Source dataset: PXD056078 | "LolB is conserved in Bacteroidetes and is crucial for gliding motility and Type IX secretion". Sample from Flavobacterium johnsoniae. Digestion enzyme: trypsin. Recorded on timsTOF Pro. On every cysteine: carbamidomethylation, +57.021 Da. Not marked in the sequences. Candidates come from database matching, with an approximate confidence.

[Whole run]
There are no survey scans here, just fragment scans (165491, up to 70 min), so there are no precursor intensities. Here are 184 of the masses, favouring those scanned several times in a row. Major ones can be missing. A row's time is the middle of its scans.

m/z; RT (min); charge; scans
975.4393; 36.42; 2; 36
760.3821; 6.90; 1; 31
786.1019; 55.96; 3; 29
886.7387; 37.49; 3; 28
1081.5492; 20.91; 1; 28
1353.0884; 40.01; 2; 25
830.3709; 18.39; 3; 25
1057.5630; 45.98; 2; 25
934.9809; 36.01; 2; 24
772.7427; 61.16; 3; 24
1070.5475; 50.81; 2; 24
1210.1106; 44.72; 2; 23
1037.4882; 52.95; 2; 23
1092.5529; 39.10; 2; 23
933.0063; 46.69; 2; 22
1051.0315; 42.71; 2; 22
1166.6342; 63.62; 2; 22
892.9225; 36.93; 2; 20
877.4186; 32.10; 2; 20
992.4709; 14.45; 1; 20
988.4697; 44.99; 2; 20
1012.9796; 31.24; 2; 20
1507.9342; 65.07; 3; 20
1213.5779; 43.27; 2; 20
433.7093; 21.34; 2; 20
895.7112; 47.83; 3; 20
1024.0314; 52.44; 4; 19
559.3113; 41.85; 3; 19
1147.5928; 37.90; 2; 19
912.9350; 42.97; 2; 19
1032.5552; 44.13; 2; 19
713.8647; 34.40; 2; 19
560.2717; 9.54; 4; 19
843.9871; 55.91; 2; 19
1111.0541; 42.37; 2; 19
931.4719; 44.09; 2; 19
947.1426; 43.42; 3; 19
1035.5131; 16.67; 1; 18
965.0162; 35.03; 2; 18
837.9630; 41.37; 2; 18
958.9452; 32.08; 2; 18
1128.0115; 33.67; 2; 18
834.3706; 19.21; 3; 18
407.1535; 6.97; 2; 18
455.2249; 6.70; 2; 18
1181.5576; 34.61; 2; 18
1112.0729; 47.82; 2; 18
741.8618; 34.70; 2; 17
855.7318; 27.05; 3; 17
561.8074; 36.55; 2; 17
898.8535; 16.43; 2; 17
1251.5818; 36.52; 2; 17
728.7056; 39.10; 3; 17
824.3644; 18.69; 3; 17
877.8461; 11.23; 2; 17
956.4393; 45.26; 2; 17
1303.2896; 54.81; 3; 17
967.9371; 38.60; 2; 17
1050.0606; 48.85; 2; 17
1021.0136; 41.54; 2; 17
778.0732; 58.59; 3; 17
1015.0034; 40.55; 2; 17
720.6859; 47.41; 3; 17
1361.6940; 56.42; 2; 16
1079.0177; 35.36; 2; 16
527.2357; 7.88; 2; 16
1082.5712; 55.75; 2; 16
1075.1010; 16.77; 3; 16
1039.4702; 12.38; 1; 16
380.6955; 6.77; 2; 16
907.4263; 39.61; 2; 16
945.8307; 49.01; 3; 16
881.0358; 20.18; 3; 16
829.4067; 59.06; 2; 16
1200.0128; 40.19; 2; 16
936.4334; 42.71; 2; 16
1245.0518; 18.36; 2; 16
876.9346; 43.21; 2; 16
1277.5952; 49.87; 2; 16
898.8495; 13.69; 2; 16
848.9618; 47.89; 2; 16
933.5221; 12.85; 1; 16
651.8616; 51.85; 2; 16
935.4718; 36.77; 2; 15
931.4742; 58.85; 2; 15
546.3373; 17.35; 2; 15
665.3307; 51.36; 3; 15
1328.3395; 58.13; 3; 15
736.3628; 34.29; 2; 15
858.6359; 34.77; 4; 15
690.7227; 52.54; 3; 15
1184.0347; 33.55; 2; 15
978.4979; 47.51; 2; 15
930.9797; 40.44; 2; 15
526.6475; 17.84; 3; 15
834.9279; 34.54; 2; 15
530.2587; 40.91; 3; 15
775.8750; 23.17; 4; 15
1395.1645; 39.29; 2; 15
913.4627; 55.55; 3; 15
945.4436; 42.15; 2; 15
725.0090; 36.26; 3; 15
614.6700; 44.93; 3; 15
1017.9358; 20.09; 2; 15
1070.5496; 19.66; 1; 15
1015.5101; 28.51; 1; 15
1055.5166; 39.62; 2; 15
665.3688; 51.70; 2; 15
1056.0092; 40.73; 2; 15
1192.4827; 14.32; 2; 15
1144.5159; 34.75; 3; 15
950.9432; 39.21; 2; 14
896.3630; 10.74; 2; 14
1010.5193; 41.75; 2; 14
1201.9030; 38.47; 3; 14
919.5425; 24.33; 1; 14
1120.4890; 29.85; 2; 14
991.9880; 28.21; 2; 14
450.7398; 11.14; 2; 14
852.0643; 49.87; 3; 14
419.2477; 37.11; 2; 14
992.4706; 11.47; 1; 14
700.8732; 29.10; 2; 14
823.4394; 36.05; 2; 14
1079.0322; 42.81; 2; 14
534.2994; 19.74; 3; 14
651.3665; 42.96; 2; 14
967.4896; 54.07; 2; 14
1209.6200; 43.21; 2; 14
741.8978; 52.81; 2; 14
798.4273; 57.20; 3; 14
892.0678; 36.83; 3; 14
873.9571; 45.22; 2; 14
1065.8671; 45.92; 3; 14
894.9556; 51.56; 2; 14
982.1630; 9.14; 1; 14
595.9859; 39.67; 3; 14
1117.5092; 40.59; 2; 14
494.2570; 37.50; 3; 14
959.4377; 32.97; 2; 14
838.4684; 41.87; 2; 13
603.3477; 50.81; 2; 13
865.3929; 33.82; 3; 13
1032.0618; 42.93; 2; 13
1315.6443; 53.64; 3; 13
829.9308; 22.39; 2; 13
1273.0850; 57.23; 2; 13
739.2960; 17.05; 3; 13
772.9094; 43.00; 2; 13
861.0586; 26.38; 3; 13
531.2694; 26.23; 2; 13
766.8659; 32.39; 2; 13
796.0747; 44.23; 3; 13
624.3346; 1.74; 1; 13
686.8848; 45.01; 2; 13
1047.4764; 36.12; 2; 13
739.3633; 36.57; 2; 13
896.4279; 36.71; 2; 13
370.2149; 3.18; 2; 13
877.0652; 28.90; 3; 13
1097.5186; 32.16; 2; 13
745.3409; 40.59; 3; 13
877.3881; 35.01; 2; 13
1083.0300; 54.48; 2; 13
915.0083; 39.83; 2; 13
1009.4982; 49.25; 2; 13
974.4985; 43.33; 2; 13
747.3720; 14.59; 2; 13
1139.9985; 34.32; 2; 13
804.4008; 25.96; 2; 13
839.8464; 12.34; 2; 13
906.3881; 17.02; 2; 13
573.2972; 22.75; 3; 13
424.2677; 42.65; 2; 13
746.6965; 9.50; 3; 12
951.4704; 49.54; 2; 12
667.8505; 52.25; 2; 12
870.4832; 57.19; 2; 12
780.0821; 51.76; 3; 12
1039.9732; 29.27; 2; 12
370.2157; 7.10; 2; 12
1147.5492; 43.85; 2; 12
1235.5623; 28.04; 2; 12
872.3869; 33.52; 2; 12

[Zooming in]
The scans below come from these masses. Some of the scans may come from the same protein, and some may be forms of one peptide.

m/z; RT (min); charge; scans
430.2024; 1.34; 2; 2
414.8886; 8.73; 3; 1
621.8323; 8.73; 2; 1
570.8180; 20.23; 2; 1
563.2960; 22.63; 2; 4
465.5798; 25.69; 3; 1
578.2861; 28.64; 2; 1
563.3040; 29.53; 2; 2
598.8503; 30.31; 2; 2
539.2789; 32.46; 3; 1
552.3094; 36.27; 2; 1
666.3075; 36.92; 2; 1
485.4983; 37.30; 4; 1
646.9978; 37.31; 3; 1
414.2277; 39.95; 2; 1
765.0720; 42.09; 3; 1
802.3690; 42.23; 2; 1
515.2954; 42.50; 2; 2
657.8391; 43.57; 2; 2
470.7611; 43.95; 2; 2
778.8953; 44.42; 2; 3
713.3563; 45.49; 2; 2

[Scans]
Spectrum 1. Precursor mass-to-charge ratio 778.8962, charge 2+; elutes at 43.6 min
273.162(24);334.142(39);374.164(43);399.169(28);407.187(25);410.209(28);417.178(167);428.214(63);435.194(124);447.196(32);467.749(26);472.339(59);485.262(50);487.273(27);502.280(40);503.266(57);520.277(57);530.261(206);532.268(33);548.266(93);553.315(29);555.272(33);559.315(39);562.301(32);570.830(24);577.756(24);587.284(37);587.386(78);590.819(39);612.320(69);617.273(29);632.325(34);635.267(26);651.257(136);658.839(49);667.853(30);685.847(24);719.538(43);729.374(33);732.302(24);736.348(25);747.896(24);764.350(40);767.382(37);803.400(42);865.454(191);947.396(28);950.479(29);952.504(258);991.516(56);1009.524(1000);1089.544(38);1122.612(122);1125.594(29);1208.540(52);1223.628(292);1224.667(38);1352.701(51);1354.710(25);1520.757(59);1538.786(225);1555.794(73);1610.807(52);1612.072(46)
Fragment matches: y5+ 587.386, y7+ 865.454, y8+ 952.504, y9+ 1009.524, y10+ 1122.612, y11+ 1223.628, y11++ 612.320, y12+ 1352.701, b3+ 334.142, b4+ 435.194, b5+ 548.266, y8-H2O++ 467.749, y9-H2O+ 991.516, y12-H2O++ 667.853, b4-H2O+ 417.178, b5-H2O+ 530.261, b6-H2O+ 587.284, a5+ 520.277
Match: GFETLGSDYDIIVK, probability 0.99

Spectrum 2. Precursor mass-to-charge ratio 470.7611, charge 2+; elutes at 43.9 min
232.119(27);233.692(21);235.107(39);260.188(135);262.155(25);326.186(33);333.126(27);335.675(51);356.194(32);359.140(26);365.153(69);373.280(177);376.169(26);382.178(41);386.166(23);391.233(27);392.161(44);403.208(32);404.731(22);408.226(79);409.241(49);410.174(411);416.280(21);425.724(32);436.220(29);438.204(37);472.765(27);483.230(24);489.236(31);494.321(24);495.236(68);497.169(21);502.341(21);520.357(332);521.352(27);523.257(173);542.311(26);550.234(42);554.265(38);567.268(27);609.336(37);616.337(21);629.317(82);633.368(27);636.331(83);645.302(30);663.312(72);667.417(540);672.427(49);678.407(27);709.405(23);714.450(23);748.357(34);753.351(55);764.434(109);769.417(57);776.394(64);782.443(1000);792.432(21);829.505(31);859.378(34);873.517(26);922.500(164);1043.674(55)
Fragment matches: y3+ 373.280, y4+ 520.357, y5+ 667.417, y6+ 782.443, y4-H2O+ 502.341, y6-H2O+ 764.434, b5-H2O+ 550.234, b6-H2O+ 663.312, b7-H2O+ 776.394, internal-FFL 408.226, internal-DFF 410.174, internal-DFFL 523.257
Match: GTDFFLLK, probability 0.99

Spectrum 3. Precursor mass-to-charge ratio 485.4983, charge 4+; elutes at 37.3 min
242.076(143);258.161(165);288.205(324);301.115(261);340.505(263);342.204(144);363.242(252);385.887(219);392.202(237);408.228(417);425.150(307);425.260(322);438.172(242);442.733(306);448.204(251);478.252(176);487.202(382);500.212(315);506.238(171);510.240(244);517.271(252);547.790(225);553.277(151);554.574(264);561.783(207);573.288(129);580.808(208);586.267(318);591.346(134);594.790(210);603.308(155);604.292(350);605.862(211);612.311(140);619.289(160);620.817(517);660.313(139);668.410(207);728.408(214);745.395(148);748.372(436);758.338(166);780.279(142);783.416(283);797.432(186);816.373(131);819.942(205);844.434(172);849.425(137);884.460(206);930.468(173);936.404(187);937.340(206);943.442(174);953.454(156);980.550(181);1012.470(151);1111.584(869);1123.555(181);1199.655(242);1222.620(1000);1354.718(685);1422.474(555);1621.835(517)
Fragment matches: y2+ 288.205, y3+ 425.260, y6+ 783.416, y6++ 392.202, y7+ 884.460, y7++ 442.733, y9+ 1111.584, y10++ 620.817, y13++ 819.942, b3+ 301.115, b4+ 487.202, b5+ 586.267, y3-NH3+ 408.228, y9-NH3++ 547.790, y10-H2O+ 1222.620, y10-NH3++ 612.311, y13-NH3+ 1621.835, internal-VLE 342.204
Match: NGEWVLENLTDKDHIR, probability 0.99

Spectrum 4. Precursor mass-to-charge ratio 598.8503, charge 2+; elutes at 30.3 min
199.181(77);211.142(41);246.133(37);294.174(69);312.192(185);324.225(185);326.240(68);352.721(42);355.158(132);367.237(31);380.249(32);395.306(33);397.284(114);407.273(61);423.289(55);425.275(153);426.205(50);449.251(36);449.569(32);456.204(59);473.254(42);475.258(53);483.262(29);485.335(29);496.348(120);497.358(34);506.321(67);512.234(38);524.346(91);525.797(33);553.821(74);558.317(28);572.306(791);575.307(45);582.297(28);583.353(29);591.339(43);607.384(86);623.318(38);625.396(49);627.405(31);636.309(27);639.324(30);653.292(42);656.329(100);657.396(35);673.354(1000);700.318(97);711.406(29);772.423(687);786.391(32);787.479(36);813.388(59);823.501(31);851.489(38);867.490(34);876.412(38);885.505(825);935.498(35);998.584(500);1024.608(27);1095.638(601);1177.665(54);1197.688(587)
Fragment matches: y4+ 475.258, y5+ 572.306, y6+ 673.354, y7+ 772.423, y8+ 885.505, y9+ 998.584, y10+ 1095.638, b3+ 312.192, b4+ 425.275, b5+ 524.346, b6+ 625.396, b8+ 851.489, y6-NH3+ 656.329, y8-H2O+ 867.490, b6-H2O+ 607.384, a4+ 397.284, a5+ 496.348
Match: TPLLVTPEQAK, probability 0.99

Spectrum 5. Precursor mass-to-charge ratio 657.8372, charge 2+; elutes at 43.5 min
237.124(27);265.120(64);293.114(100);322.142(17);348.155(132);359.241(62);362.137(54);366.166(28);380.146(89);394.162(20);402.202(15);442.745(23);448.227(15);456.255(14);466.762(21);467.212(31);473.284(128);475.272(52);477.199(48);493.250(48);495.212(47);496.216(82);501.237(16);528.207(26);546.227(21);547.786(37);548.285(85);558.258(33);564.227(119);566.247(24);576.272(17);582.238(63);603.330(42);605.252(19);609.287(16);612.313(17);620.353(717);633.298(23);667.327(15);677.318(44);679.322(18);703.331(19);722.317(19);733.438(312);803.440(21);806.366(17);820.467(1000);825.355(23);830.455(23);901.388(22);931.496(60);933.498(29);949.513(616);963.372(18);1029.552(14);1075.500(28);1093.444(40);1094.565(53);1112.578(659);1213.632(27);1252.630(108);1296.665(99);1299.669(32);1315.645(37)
Fragment matches: y3+ 359.241, y4+ 473.284, y5+ 620.353, y6+ 733.438, y7+ 820.467, y8+ 949.513, y9+ 1112.578, y10+ 1213.632, b3+ 366.166, b4+ 495.212, b5+ 582.238, y4-NH3+ 456.255, y5-NH3+ 603.330, y7-NH3+ 803.440, y8-H2O+ 931.496, y9-H2O+ 1094.565, y9-H2O++ 547.786, y9-NH3++ 548.285, b3-H2O+ 348.155, b4-H2O+ 477.199, b5-H2O+ 564.227, b6-H2O+ 677.318, a4+ 467.212, internal-TY-CO 237.124, internal-TY 265.120, internal-YE 293.114, internal-YES-H2O 362.137, internal-YES 380.146, internal-TYE 394.162
Match: TTYESIFNLAR, probability 0.99

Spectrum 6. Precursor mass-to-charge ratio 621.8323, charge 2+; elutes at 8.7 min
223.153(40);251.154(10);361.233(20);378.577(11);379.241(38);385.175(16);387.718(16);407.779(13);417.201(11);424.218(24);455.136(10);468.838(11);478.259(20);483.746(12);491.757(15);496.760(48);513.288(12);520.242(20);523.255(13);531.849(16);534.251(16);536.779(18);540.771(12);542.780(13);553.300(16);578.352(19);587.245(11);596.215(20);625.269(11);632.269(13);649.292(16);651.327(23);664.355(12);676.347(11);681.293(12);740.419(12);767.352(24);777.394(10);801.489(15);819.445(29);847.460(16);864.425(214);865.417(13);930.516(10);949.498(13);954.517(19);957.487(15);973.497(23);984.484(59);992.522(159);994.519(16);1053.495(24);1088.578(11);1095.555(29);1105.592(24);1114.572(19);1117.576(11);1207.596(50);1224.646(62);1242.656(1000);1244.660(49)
Fragment matches: y3+ 424.218, y8+ 864.425, y9+ 992.522, y9++ 496.760, y10+ 1105.592, y10++ 553.300, b2+ 251.154, b3+ 379.241, b8+ 819.445, b9++ 491.757, y6-NH3+ 649.292, y10-NH3+ 1088.578, b3-H2O+ 361.233, a2+ 223.153, prec+ 1242.656
Match: HLKPTGANYNK, probability 0.99

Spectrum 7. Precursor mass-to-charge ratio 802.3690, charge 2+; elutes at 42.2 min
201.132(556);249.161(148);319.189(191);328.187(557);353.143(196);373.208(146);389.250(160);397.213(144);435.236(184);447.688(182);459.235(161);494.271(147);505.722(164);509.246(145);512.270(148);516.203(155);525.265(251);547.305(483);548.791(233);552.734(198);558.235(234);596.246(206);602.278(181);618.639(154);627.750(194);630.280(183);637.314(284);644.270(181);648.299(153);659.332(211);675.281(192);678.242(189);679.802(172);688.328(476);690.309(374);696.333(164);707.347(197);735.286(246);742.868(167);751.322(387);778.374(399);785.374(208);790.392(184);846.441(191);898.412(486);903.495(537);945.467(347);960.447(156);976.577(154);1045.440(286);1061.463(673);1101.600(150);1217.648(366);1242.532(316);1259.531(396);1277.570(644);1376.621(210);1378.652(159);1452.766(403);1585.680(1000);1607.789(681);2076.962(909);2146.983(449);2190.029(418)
Fragment matches: y3+ 435.236, y6+ 751.322, y7+ 898.412, y8+ 1061.463, y11++ 688.328, b3+ 328.187, y10-NH3+ 1259.531, y10-NH3++ 630.280, y11-NH3++ 679.802, b4-H2O+ 397.213, b5-H2O+ 525.265
Match: DIVSQYFDNSYPR, probability 0.99

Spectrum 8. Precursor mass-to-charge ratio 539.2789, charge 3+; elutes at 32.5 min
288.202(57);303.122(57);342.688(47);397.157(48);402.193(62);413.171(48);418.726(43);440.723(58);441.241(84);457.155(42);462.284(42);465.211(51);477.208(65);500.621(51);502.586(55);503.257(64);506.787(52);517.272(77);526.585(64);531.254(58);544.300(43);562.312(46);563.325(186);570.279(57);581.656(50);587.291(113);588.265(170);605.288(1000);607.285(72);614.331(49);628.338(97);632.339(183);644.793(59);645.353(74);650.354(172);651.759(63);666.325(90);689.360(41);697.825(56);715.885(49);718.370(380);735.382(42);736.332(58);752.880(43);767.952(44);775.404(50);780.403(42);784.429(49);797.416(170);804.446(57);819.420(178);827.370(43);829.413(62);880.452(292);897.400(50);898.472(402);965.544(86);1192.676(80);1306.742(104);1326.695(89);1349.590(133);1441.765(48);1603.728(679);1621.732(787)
Fragment matches: y5+ 605.288, y6+ 718.370, y7+ 819.420, b5+ 563.325, b6+ 650.354, b7+ 797.416, b8+ 898.472, y5-NH3+ 588.265, b6-H2O+ 632.339, b7-NH3+ 780.403, b8-H2O+ 880.452, b8-H2O++ 440.723
Match: KSYALSFTIQDNTK, probability 0.90

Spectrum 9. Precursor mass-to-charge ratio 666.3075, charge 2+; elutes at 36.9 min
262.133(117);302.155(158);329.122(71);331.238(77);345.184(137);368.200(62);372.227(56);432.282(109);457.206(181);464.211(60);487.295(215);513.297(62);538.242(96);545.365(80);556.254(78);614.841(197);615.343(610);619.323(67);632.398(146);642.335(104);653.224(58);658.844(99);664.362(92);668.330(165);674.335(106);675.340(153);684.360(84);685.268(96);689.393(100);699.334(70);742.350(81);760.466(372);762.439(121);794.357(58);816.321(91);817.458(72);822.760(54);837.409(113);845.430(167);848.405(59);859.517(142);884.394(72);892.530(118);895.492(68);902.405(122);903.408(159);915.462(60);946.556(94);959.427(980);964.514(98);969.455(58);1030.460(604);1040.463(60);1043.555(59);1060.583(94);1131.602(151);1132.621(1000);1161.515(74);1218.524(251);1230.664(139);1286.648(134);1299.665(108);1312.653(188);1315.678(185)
Fragment matches: y7+ 902.405, y8+ 959.427, y9+ 1030.460, y10+ 1161.515, y11+ 1218.524, b3+ 302.155, y7-H2O+ 884.394
Match: IGMAGGFCYIDK, probability 0.90

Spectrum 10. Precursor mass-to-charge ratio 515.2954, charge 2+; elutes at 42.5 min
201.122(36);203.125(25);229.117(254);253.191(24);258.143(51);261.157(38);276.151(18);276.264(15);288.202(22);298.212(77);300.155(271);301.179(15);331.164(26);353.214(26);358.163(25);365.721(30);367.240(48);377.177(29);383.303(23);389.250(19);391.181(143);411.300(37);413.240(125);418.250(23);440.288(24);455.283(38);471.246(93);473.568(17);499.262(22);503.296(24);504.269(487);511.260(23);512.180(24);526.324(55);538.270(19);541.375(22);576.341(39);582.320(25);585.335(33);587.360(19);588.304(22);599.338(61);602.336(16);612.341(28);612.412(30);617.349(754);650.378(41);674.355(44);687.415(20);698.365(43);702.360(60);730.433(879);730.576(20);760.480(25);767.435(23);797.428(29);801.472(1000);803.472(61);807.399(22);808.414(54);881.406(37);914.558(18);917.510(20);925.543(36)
Fragment matches: y2+ 276.151, y3+ 391.181, y4+ 504.269, y5+ 617.349, y6+ 730.433, y6++ 365.721, y7+ 801.472, y8+ 914.558, b2+ 229.117, b3+ 300.155, b4+ 413.240, b5+ 526.324, y2-H2O+ 258.143, y5-H2O+ 599.338, a2+ 201.122, internal-LAL 298.212, internal-IDE 358.163, internal-LLID 455.283, internal-LIDE 471.246
Match: DLALLIDEK, probability 0.99

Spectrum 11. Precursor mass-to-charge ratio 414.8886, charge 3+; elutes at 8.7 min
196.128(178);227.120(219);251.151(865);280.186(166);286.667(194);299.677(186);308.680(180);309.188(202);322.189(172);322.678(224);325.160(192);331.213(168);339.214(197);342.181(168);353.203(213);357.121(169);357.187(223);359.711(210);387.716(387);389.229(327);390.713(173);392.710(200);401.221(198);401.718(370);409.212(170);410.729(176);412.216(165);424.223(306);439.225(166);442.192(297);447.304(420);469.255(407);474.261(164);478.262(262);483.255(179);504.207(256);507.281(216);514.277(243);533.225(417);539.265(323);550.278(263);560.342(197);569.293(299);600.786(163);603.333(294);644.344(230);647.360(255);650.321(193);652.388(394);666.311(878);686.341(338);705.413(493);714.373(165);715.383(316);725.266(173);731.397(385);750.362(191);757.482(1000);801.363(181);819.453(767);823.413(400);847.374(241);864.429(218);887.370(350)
The same neutral mass as scan 6, in a different charge state and at about the same time. Shared peaks include scan 6's b2+, b8+, y3+ and y8+.
Fragment matches: y3+ 424.223, y6+ 666.311, y8+ 864.429, b2+ 251.151, b7+ 705.413, b7++ 353.203, b8+ 819.453, y7-NH3+ 750.362, b6-H2O++ 308.680, b8-H2O++ 401.221, b8-NH3++ 401.718, b9-NH3++ 483.255, prec-NH3+++ 409.212
Match: HLKPTGANYNK, probability 0.90

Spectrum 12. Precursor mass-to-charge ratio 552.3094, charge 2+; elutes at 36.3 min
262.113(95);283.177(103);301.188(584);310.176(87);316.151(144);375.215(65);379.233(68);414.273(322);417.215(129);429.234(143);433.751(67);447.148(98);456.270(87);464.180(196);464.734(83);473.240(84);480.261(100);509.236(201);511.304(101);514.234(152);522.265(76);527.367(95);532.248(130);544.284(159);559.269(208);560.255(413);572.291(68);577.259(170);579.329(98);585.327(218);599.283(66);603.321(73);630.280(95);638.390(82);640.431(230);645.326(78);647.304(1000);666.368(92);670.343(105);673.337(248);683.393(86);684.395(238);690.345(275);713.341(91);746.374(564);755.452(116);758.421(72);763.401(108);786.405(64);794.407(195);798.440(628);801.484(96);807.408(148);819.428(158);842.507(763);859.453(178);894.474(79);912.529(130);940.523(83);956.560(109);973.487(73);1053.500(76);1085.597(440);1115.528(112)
Fragment matches: y3+ 301.188, y4+ 414.273, y6+ 640.431, y7+ 755.452, y8+ 842.507, y9+ 956.560, b4+ 464.180, b5+ 577.259, b6+ 690.345, y3-H2O+ 283.177, b4-NH3+ 447.148, b7-NH3+ 786.405, internal-SDI 316.151, internal-SDIL 429.234
Match: FNSDILIPGK, probability 0.99
Probably co-isolated: LKVDEVNLVSSYYK [z=3] - y2+ 310.176, y3+ 473.240, b5+ 585.327, y5+ 647.304, b6+ 684.395, y6+ 746.374, b7+ 798.440, y7+ 859.453

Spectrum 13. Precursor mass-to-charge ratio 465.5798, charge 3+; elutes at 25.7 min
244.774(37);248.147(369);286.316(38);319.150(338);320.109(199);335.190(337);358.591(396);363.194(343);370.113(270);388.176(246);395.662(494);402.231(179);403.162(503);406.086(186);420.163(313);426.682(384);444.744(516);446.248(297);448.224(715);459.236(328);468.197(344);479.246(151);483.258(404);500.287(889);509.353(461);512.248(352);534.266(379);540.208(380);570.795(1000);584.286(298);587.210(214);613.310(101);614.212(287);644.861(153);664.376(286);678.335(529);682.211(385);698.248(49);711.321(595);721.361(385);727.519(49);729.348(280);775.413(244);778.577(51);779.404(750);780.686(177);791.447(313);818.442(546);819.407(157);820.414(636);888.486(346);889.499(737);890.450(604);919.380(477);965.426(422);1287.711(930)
Fragment matches: y4+ 500.287, y6+ 791.447, y7+ 888.486, y7++ 444.744, b7++ 448.224, y4-NH3+ 483.258
Match: YTEIPKYPEVR, probability 0.85

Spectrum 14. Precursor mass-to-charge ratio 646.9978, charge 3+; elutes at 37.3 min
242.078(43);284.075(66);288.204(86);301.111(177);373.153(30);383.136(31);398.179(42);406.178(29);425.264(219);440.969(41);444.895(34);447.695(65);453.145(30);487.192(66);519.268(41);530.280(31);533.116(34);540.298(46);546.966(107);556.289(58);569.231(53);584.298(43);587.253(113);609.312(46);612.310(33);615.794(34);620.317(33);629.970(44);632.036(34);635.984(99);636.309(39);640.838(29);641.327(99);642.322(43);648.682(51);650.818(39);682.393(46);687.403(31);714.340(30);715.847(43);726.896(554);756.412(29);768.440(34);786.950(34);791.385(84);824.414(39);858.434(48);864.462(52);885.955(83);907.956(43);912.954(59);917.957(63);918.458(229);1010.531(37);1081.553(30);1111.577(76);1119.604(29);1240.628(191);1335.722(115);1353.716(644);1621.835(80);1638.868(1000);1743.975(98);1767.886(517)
The same neutral mass as scan 3, in a different charge state and at about the same time. The peaks in common include scan 3's b3+, b4+, y2+, y3+ and y9+.
Fragment matches: y2+ 288.204, y3+ 425.264, y4+ 540.298, y9+ 1111.577, y9++ 556.289, y10+ 1240.628, y11+ 1353.716, y12++ 726.896, y13+ 1638.868, y14+ 1767.886, y15++ 912.954, b3+ 301.111, b4+ 487.192, y10-NH3++ 612.310, y11-H2O+ 1335.722, y13-NH3+ 1621.835, b5-NH3+ 569.231, prec-NH3+++ 641.327, internal-GEW 373.153
Match: NGEWVLENLTDKDHIR, probability 0.99

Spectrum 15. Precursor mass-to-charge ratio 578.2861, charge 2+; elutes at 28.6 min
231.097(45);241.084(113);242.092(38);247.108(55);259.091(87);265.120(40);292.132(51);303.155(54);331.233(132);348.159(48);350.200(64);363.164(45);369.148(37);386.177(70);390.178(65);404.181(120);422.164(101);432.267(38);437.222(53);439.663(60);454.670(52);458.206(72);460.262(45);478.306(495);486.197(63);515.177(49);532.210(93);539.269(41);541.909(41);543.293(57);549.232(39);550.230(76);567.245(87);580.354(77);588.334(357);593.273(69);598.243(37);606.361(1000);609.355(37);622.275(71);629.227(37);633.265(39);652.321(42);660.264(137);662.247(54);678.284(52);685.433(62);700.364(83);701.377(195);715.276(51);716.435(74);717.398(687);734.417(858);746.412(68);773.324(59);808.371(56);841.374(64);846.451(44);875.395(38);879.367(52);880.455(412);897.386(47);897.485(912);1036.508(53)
Fragment matches: y3+ 331.233, y4+ 478.306, y5+ 606.361, y6+ 734.417, y7+ 897.485, b2+ 259.091, b3+ 422.164, b5+ 678.284, y6-NH3+ 717.398, y7-NH3+ 880.455, b2-H2O+ 241.084, b4-H2O+ 532.210, b5-H2O+ 660.264, b7-NH3+ 879.367, a2+ 231.097, internal-YQ 292.132, internal-EYQQ 549.232
Match: EEYQQFALK, probability 0.99

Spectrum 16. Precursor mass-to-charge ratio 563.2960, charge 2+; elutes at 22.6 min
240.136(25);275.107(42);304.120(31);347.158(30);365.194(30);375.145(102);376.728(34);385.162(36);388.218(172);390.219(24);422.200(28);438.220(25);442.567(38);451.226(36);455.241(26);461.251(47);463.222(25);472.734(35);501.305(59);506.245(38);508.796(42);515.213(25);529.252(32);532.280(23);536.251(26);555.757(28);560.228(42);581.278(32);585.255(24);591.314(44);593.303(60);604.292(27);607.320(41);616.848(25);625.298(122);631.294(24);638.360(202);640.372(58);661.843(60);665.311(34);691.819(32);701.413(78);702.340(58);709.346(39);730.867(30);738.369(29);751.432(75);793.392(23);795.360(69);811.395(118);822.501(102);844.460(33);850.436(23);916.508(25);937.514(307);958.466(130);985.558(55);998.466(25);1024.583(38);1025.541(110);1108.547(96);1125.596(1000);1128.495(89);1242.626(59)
Fragment matches: y4+ 388.218, y5+ 501.305, y6+ 638.360, y7+ 751.432, y9+ 937.514, b3+ 304.120, b4+ 375.145, b6+ 625.298, b7+ 738.369, a4+ 347.158
Match: TSDAIHLPGSK, probability 0.99

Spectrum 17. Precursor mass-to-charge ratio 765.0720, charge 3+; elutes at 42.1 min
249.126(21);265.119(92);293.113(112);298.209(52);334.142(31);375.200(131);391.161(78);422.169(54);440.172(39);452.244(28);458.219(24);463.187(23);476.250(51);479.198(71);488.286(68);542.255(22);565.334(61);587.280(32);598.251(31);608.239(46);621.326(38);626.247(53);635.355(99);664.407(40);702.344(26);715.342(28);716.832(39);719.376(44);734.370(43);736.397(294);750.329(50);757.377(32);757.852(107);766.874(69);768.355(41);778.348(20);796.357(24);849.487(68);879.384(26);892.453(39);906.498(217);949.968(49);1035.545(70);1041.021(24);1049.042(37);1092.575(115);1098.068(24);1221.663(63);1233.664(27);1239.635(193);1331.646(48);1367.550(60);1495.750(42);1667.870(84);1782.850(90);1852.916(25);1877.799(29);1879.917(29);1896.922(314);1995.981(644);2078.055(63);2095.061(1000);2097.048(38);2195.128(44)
Fragment matches: y4+ 452.244, y5+ 565.334, y6+ 664.407, y15+ 1667.870, y16+ 1782.850, y17+ 1896.922, y18+ 1995.981, y19+ 2095.061, b3+ 298.209, y11-NH3+ 1233.664, y17-NH3+ 1879.917, y19-NH3+ 2078.055
Match: VVVVNDNSTDKTEEVVLSFAK, probability 0.90

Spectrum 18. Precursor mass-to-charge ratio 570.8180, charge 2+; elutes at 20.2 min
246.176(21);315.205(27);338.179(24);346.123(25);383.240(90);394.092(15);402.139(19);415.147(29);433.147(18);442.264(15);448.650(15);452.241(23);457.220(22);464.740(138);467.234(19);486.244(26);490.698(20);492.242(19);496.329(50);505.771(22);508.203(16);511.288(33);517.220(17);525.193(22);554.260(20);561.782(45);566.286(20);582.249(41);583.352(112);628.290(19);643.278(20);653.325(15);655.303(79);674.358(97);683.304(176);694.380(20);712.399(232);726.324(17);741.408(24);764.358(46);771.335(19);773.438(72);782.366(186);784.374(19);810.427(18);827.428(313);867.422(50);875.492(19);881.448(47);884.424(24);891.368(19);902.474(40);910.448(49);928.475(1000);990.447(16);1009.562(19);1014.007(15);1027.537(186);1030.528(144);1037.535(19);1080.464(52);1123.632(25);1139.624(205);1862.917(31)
Fragment matches: y3+ 383.240, y4+ 496.329, y5+ 583.352, y6+ 712.399, y7+ 827.428, y8+ 928.475, y8++ 464.740, y9+ 1027.537, y6-H2O+ 694.380, internal-TDE 346.123
Match: IVTDESLHVK, probability 0.99

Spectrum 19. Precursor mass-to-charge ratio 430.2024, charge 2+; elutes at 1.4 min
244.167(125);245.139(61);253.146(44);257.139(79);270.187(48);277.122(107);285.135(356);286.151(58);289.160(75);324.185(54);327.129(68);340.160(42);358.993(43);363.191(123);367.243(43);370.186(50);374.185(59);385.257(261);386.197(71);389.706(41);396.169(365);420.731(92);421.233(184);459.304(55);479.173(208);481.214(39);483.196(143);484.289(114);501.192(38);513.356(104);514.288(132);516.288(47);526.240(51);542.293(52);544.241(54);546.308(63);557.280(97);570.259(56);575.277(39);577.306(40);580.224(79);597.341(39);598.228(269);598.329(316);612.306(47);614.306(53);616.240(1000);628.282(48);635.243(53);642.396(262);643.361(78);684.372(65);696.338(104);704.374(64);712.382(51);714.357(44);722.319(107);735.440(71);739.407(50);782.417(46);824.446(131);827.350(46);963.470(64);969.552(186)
Fragment matches: y2+ 244.167, y5+ 575.277, b2+ 285.135, b5+ 616.240, b3-H2O+ 396.169, b4-H2O+ 483.196, b5-H2O+ 598.228, a2+ 257.139
Match: HFESDPK, probability 0.30

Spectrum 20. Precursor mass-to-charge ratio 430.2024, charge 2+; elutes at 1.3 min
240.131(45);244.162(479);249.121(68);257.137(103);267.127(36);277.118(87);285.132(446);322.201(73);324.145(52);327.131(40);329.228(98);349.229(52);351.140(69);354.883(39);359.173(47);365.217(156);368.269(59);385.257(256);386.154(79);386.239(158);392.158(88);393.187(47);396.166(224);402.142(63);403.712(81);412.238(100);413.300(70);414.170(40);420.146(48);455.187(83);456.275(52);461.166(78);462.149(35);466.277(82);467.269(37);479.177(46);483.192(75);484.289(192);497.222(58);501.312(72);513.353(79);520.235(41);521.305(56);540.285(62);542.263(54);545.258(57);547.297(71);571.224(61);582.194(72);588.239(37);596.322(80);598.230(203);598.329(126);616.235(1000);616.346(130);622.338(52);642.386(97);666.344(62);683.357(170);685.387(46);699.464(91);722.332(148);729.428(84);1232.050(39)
Fragment matches: y2+ 244.162, y6+ 722.332, b2+ 285.132, b3+ 414.170, b5+ 616.235, b2-H2O+ 267.127, b3-H2O+ 396.166, b4-H2O+ 483.192, b5-H2O+ 598.230, a2+ 257.137, a5+ 588.239
Match: HFESDPK, probability 0.95

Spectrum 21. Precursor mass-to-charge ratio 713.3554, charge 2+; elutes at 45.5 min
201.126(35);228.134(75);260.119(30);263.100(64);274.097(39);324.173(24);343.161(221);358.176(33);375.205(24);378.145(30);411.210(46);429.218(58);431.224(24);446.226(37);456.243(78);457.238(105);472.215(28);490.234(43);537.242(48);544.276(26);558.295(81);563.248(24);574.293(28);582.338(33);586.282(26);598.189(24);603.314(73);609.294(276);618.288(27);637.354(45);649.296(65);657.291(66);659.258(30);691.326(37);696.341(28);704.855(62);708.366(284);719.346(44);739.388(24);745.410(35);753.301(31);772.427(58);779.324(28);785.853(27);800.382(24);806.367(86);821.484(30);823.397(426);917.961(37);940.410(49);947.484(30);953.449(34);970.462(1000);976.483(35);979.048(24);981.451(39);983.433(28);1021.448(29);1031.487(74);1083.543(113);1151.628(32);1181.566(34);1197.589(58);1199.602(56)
Fragment matches: y5+ 609.294, y6+ 708.366, y7+ 823.397, y8+ 970.462, y9+ 1083.543, y10+ 1197.589, b3+ 343.161, b4+ 456.243, b5+ 603.314, y7-NH3+ 806.367, b5-NH3+ 586.282, b7-NH3+ 800.382, a2+ 201.126, internal-IN 228.134, internal-FD 263.100, internal-NLF 375.205
Match: DINLFDVYQGNK, probability 0.99

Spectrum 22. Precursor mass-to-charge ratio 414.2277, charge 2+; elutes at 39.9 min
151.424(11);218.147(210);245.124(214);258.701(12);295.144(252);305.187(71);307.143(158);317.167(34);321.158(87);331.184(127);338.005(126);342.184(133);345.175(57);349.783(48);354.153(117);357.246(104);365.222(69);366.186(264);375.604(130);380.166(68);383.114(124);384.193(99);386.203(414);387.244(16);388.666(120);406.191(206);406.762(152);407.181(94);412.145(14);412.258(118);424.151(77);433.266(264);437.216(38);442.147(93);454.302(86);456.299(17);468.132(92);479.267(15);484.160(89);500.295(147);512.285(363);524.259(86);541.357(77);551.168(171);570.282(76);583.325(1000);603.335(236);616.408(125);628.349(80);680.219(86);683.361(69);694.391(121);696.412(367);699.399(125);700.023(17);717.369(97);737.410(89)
Fragment matches: y2+ 218.147, y3+ 365.222, y4+ 512.285, y5+ 583.325, y6+ 696.412, internal-AFFA 437.216, internal-LAFF 479.267
Match: MLAFFAK, probability 0.99

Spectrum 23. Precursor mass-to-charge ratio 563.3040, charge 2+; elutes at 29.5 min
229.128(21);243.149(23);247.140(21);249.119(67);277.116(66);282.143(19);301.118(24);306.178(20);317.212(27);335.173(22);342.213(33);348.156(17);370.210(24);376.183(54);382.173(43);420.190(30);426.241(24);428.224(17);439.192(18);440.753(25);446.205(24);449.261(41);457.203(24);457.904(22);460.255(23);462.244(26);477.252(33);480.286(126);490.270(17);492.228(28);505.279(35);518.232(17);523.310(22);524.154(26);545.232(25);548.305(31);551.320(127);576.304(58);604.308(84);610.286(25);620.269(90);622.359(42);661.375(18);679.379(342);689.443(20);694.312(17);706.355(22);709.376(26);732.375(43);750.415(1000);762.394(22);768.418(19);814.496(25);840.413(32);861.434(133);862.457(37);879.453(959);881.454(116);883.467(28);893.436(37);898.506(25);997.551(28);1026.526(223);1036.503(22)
Fragment matches: y3+ 317.212, y4+ 480.286, y5+ 551.320, y6+ 622.359, y7+ 679.379, y8+ 750.415, y9+ 879.453, y10+ 1026.526, b2+ 247.140, b3+ 376.183, y9-H2O+ 861.434, internal-FE 277.116, internal-FEA 348.156
Match: VFEAGAAYGIK, probability 0.90

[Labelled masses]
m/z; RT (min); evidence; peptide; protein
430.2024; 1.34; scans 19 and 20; HFESDPK; Candidate beta-glycosyltransferase Glycosyltransferase family 2 (A5FMT3)
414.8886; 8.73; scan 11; HLKPTGANYNK; Candidate beta-glycosyltransferase Glycosyltransferase family 2 (A5FMT3)
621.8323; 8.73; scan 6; HLKPTGANYNK; Candidate beta-glycosyltransferase Glycosyltransferase family 2 (A5FMT3)
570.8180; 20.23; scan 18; IVTDESLHVK; Candidate beta-glycosyltransferase Glycosyltransferase family 2 (A5FMT3)
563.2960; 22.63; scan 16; TSDAIHLPGSK; Candidate beta-glycosyltransferase Glycosyltransferase family 2 (A5FMT3)
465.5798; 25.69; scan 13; YTEIPKYPEVR; pheT
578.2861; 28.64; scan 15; EEYQQFALK; Predicted transcriptional regulator (A0A1M5N177)
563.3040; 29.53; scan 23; VFEAGAAYGIK; -
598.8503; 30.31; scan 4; TPLLVTPEQAK; Candidate beta-glycosyltransferase Glycosyltransferase family 2 (A5FMT3)
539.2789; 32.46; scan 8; KSYALSFTIQDNTK; pheT
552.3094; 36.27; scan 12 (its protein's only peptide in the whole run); FNSDILIPGK; Lipoprotein (A0A1M5JM93) (rests on one peptide)
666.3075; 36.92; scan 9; IGMAGGFCYIDK; Candidate beta-glycosyltransferase Glycosyltransferase family 2 (A5FMT3)
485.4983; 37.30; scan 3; NGEWVLENLTDKDHIR; Candidate beta-glycosyltransferase Glycosyltransferase family 2 (A5FMT3)
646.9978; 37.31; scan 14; NGEWVLENLTDKDHIR; Candidate beta-glycosyltransferase Glycosyltransferase family 2 (A5FMT3)
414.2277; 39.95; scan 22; MLAFFAK; Predicted transcriptional regulator (A0A1M5N177)
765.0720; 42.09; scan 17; VVVVNDNSTDKTEEVVLSFAK; Candidate beta-glycosyltransferase Glycosyltransferase family 2 (A5FMT3)
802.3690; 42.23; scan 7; DIVSQYFDNSYPR; Predicted transcriptional regulator (A0A1M5N177)
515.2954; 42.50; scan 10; DLALLIDEK; pheT
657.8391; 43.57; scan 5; TTYESIFNLAR; pheT
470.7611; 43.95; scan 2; GTDFFLLK; pheT
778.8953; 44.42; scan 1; GFETLGSDYDIIVK; Candidate beta-glycosyltransferase Glycosyltransferase family 2 (A5FMT3)
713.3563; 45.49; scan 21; DINLFDVYQGNK; pheT

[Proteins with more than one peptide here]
- Scans 1, 3, 4, 6, 9, 11, 14, 16, 17, 18 and 20: 9 peptides of Candidate beta-glycosyltransferase Glycosyltransferase family 2 (Fjoh_0448, A5FMT3). These scans cover residues 33-53, 64-74, 82-95, 113-147, 185-205 and 257-267 of its 282 residues. Scan 19 may belong here too.
- Scans 2, 5, 8, 10, 13 and 21: 6 peptides of Phenylalanine--tRNA ligase beta subunit (pheT, A5FFM8). These scans cover residues 624-631, 709-719, 721-740, 749-760 and 766-779 of its 806 residues.
- Scans 7, 15 and 22: 3 peptides of Predicted transcriptional regulator (SAMN05444388_104374, A0A1M5N177). These scans cover residues 78-106 of its 127 residues.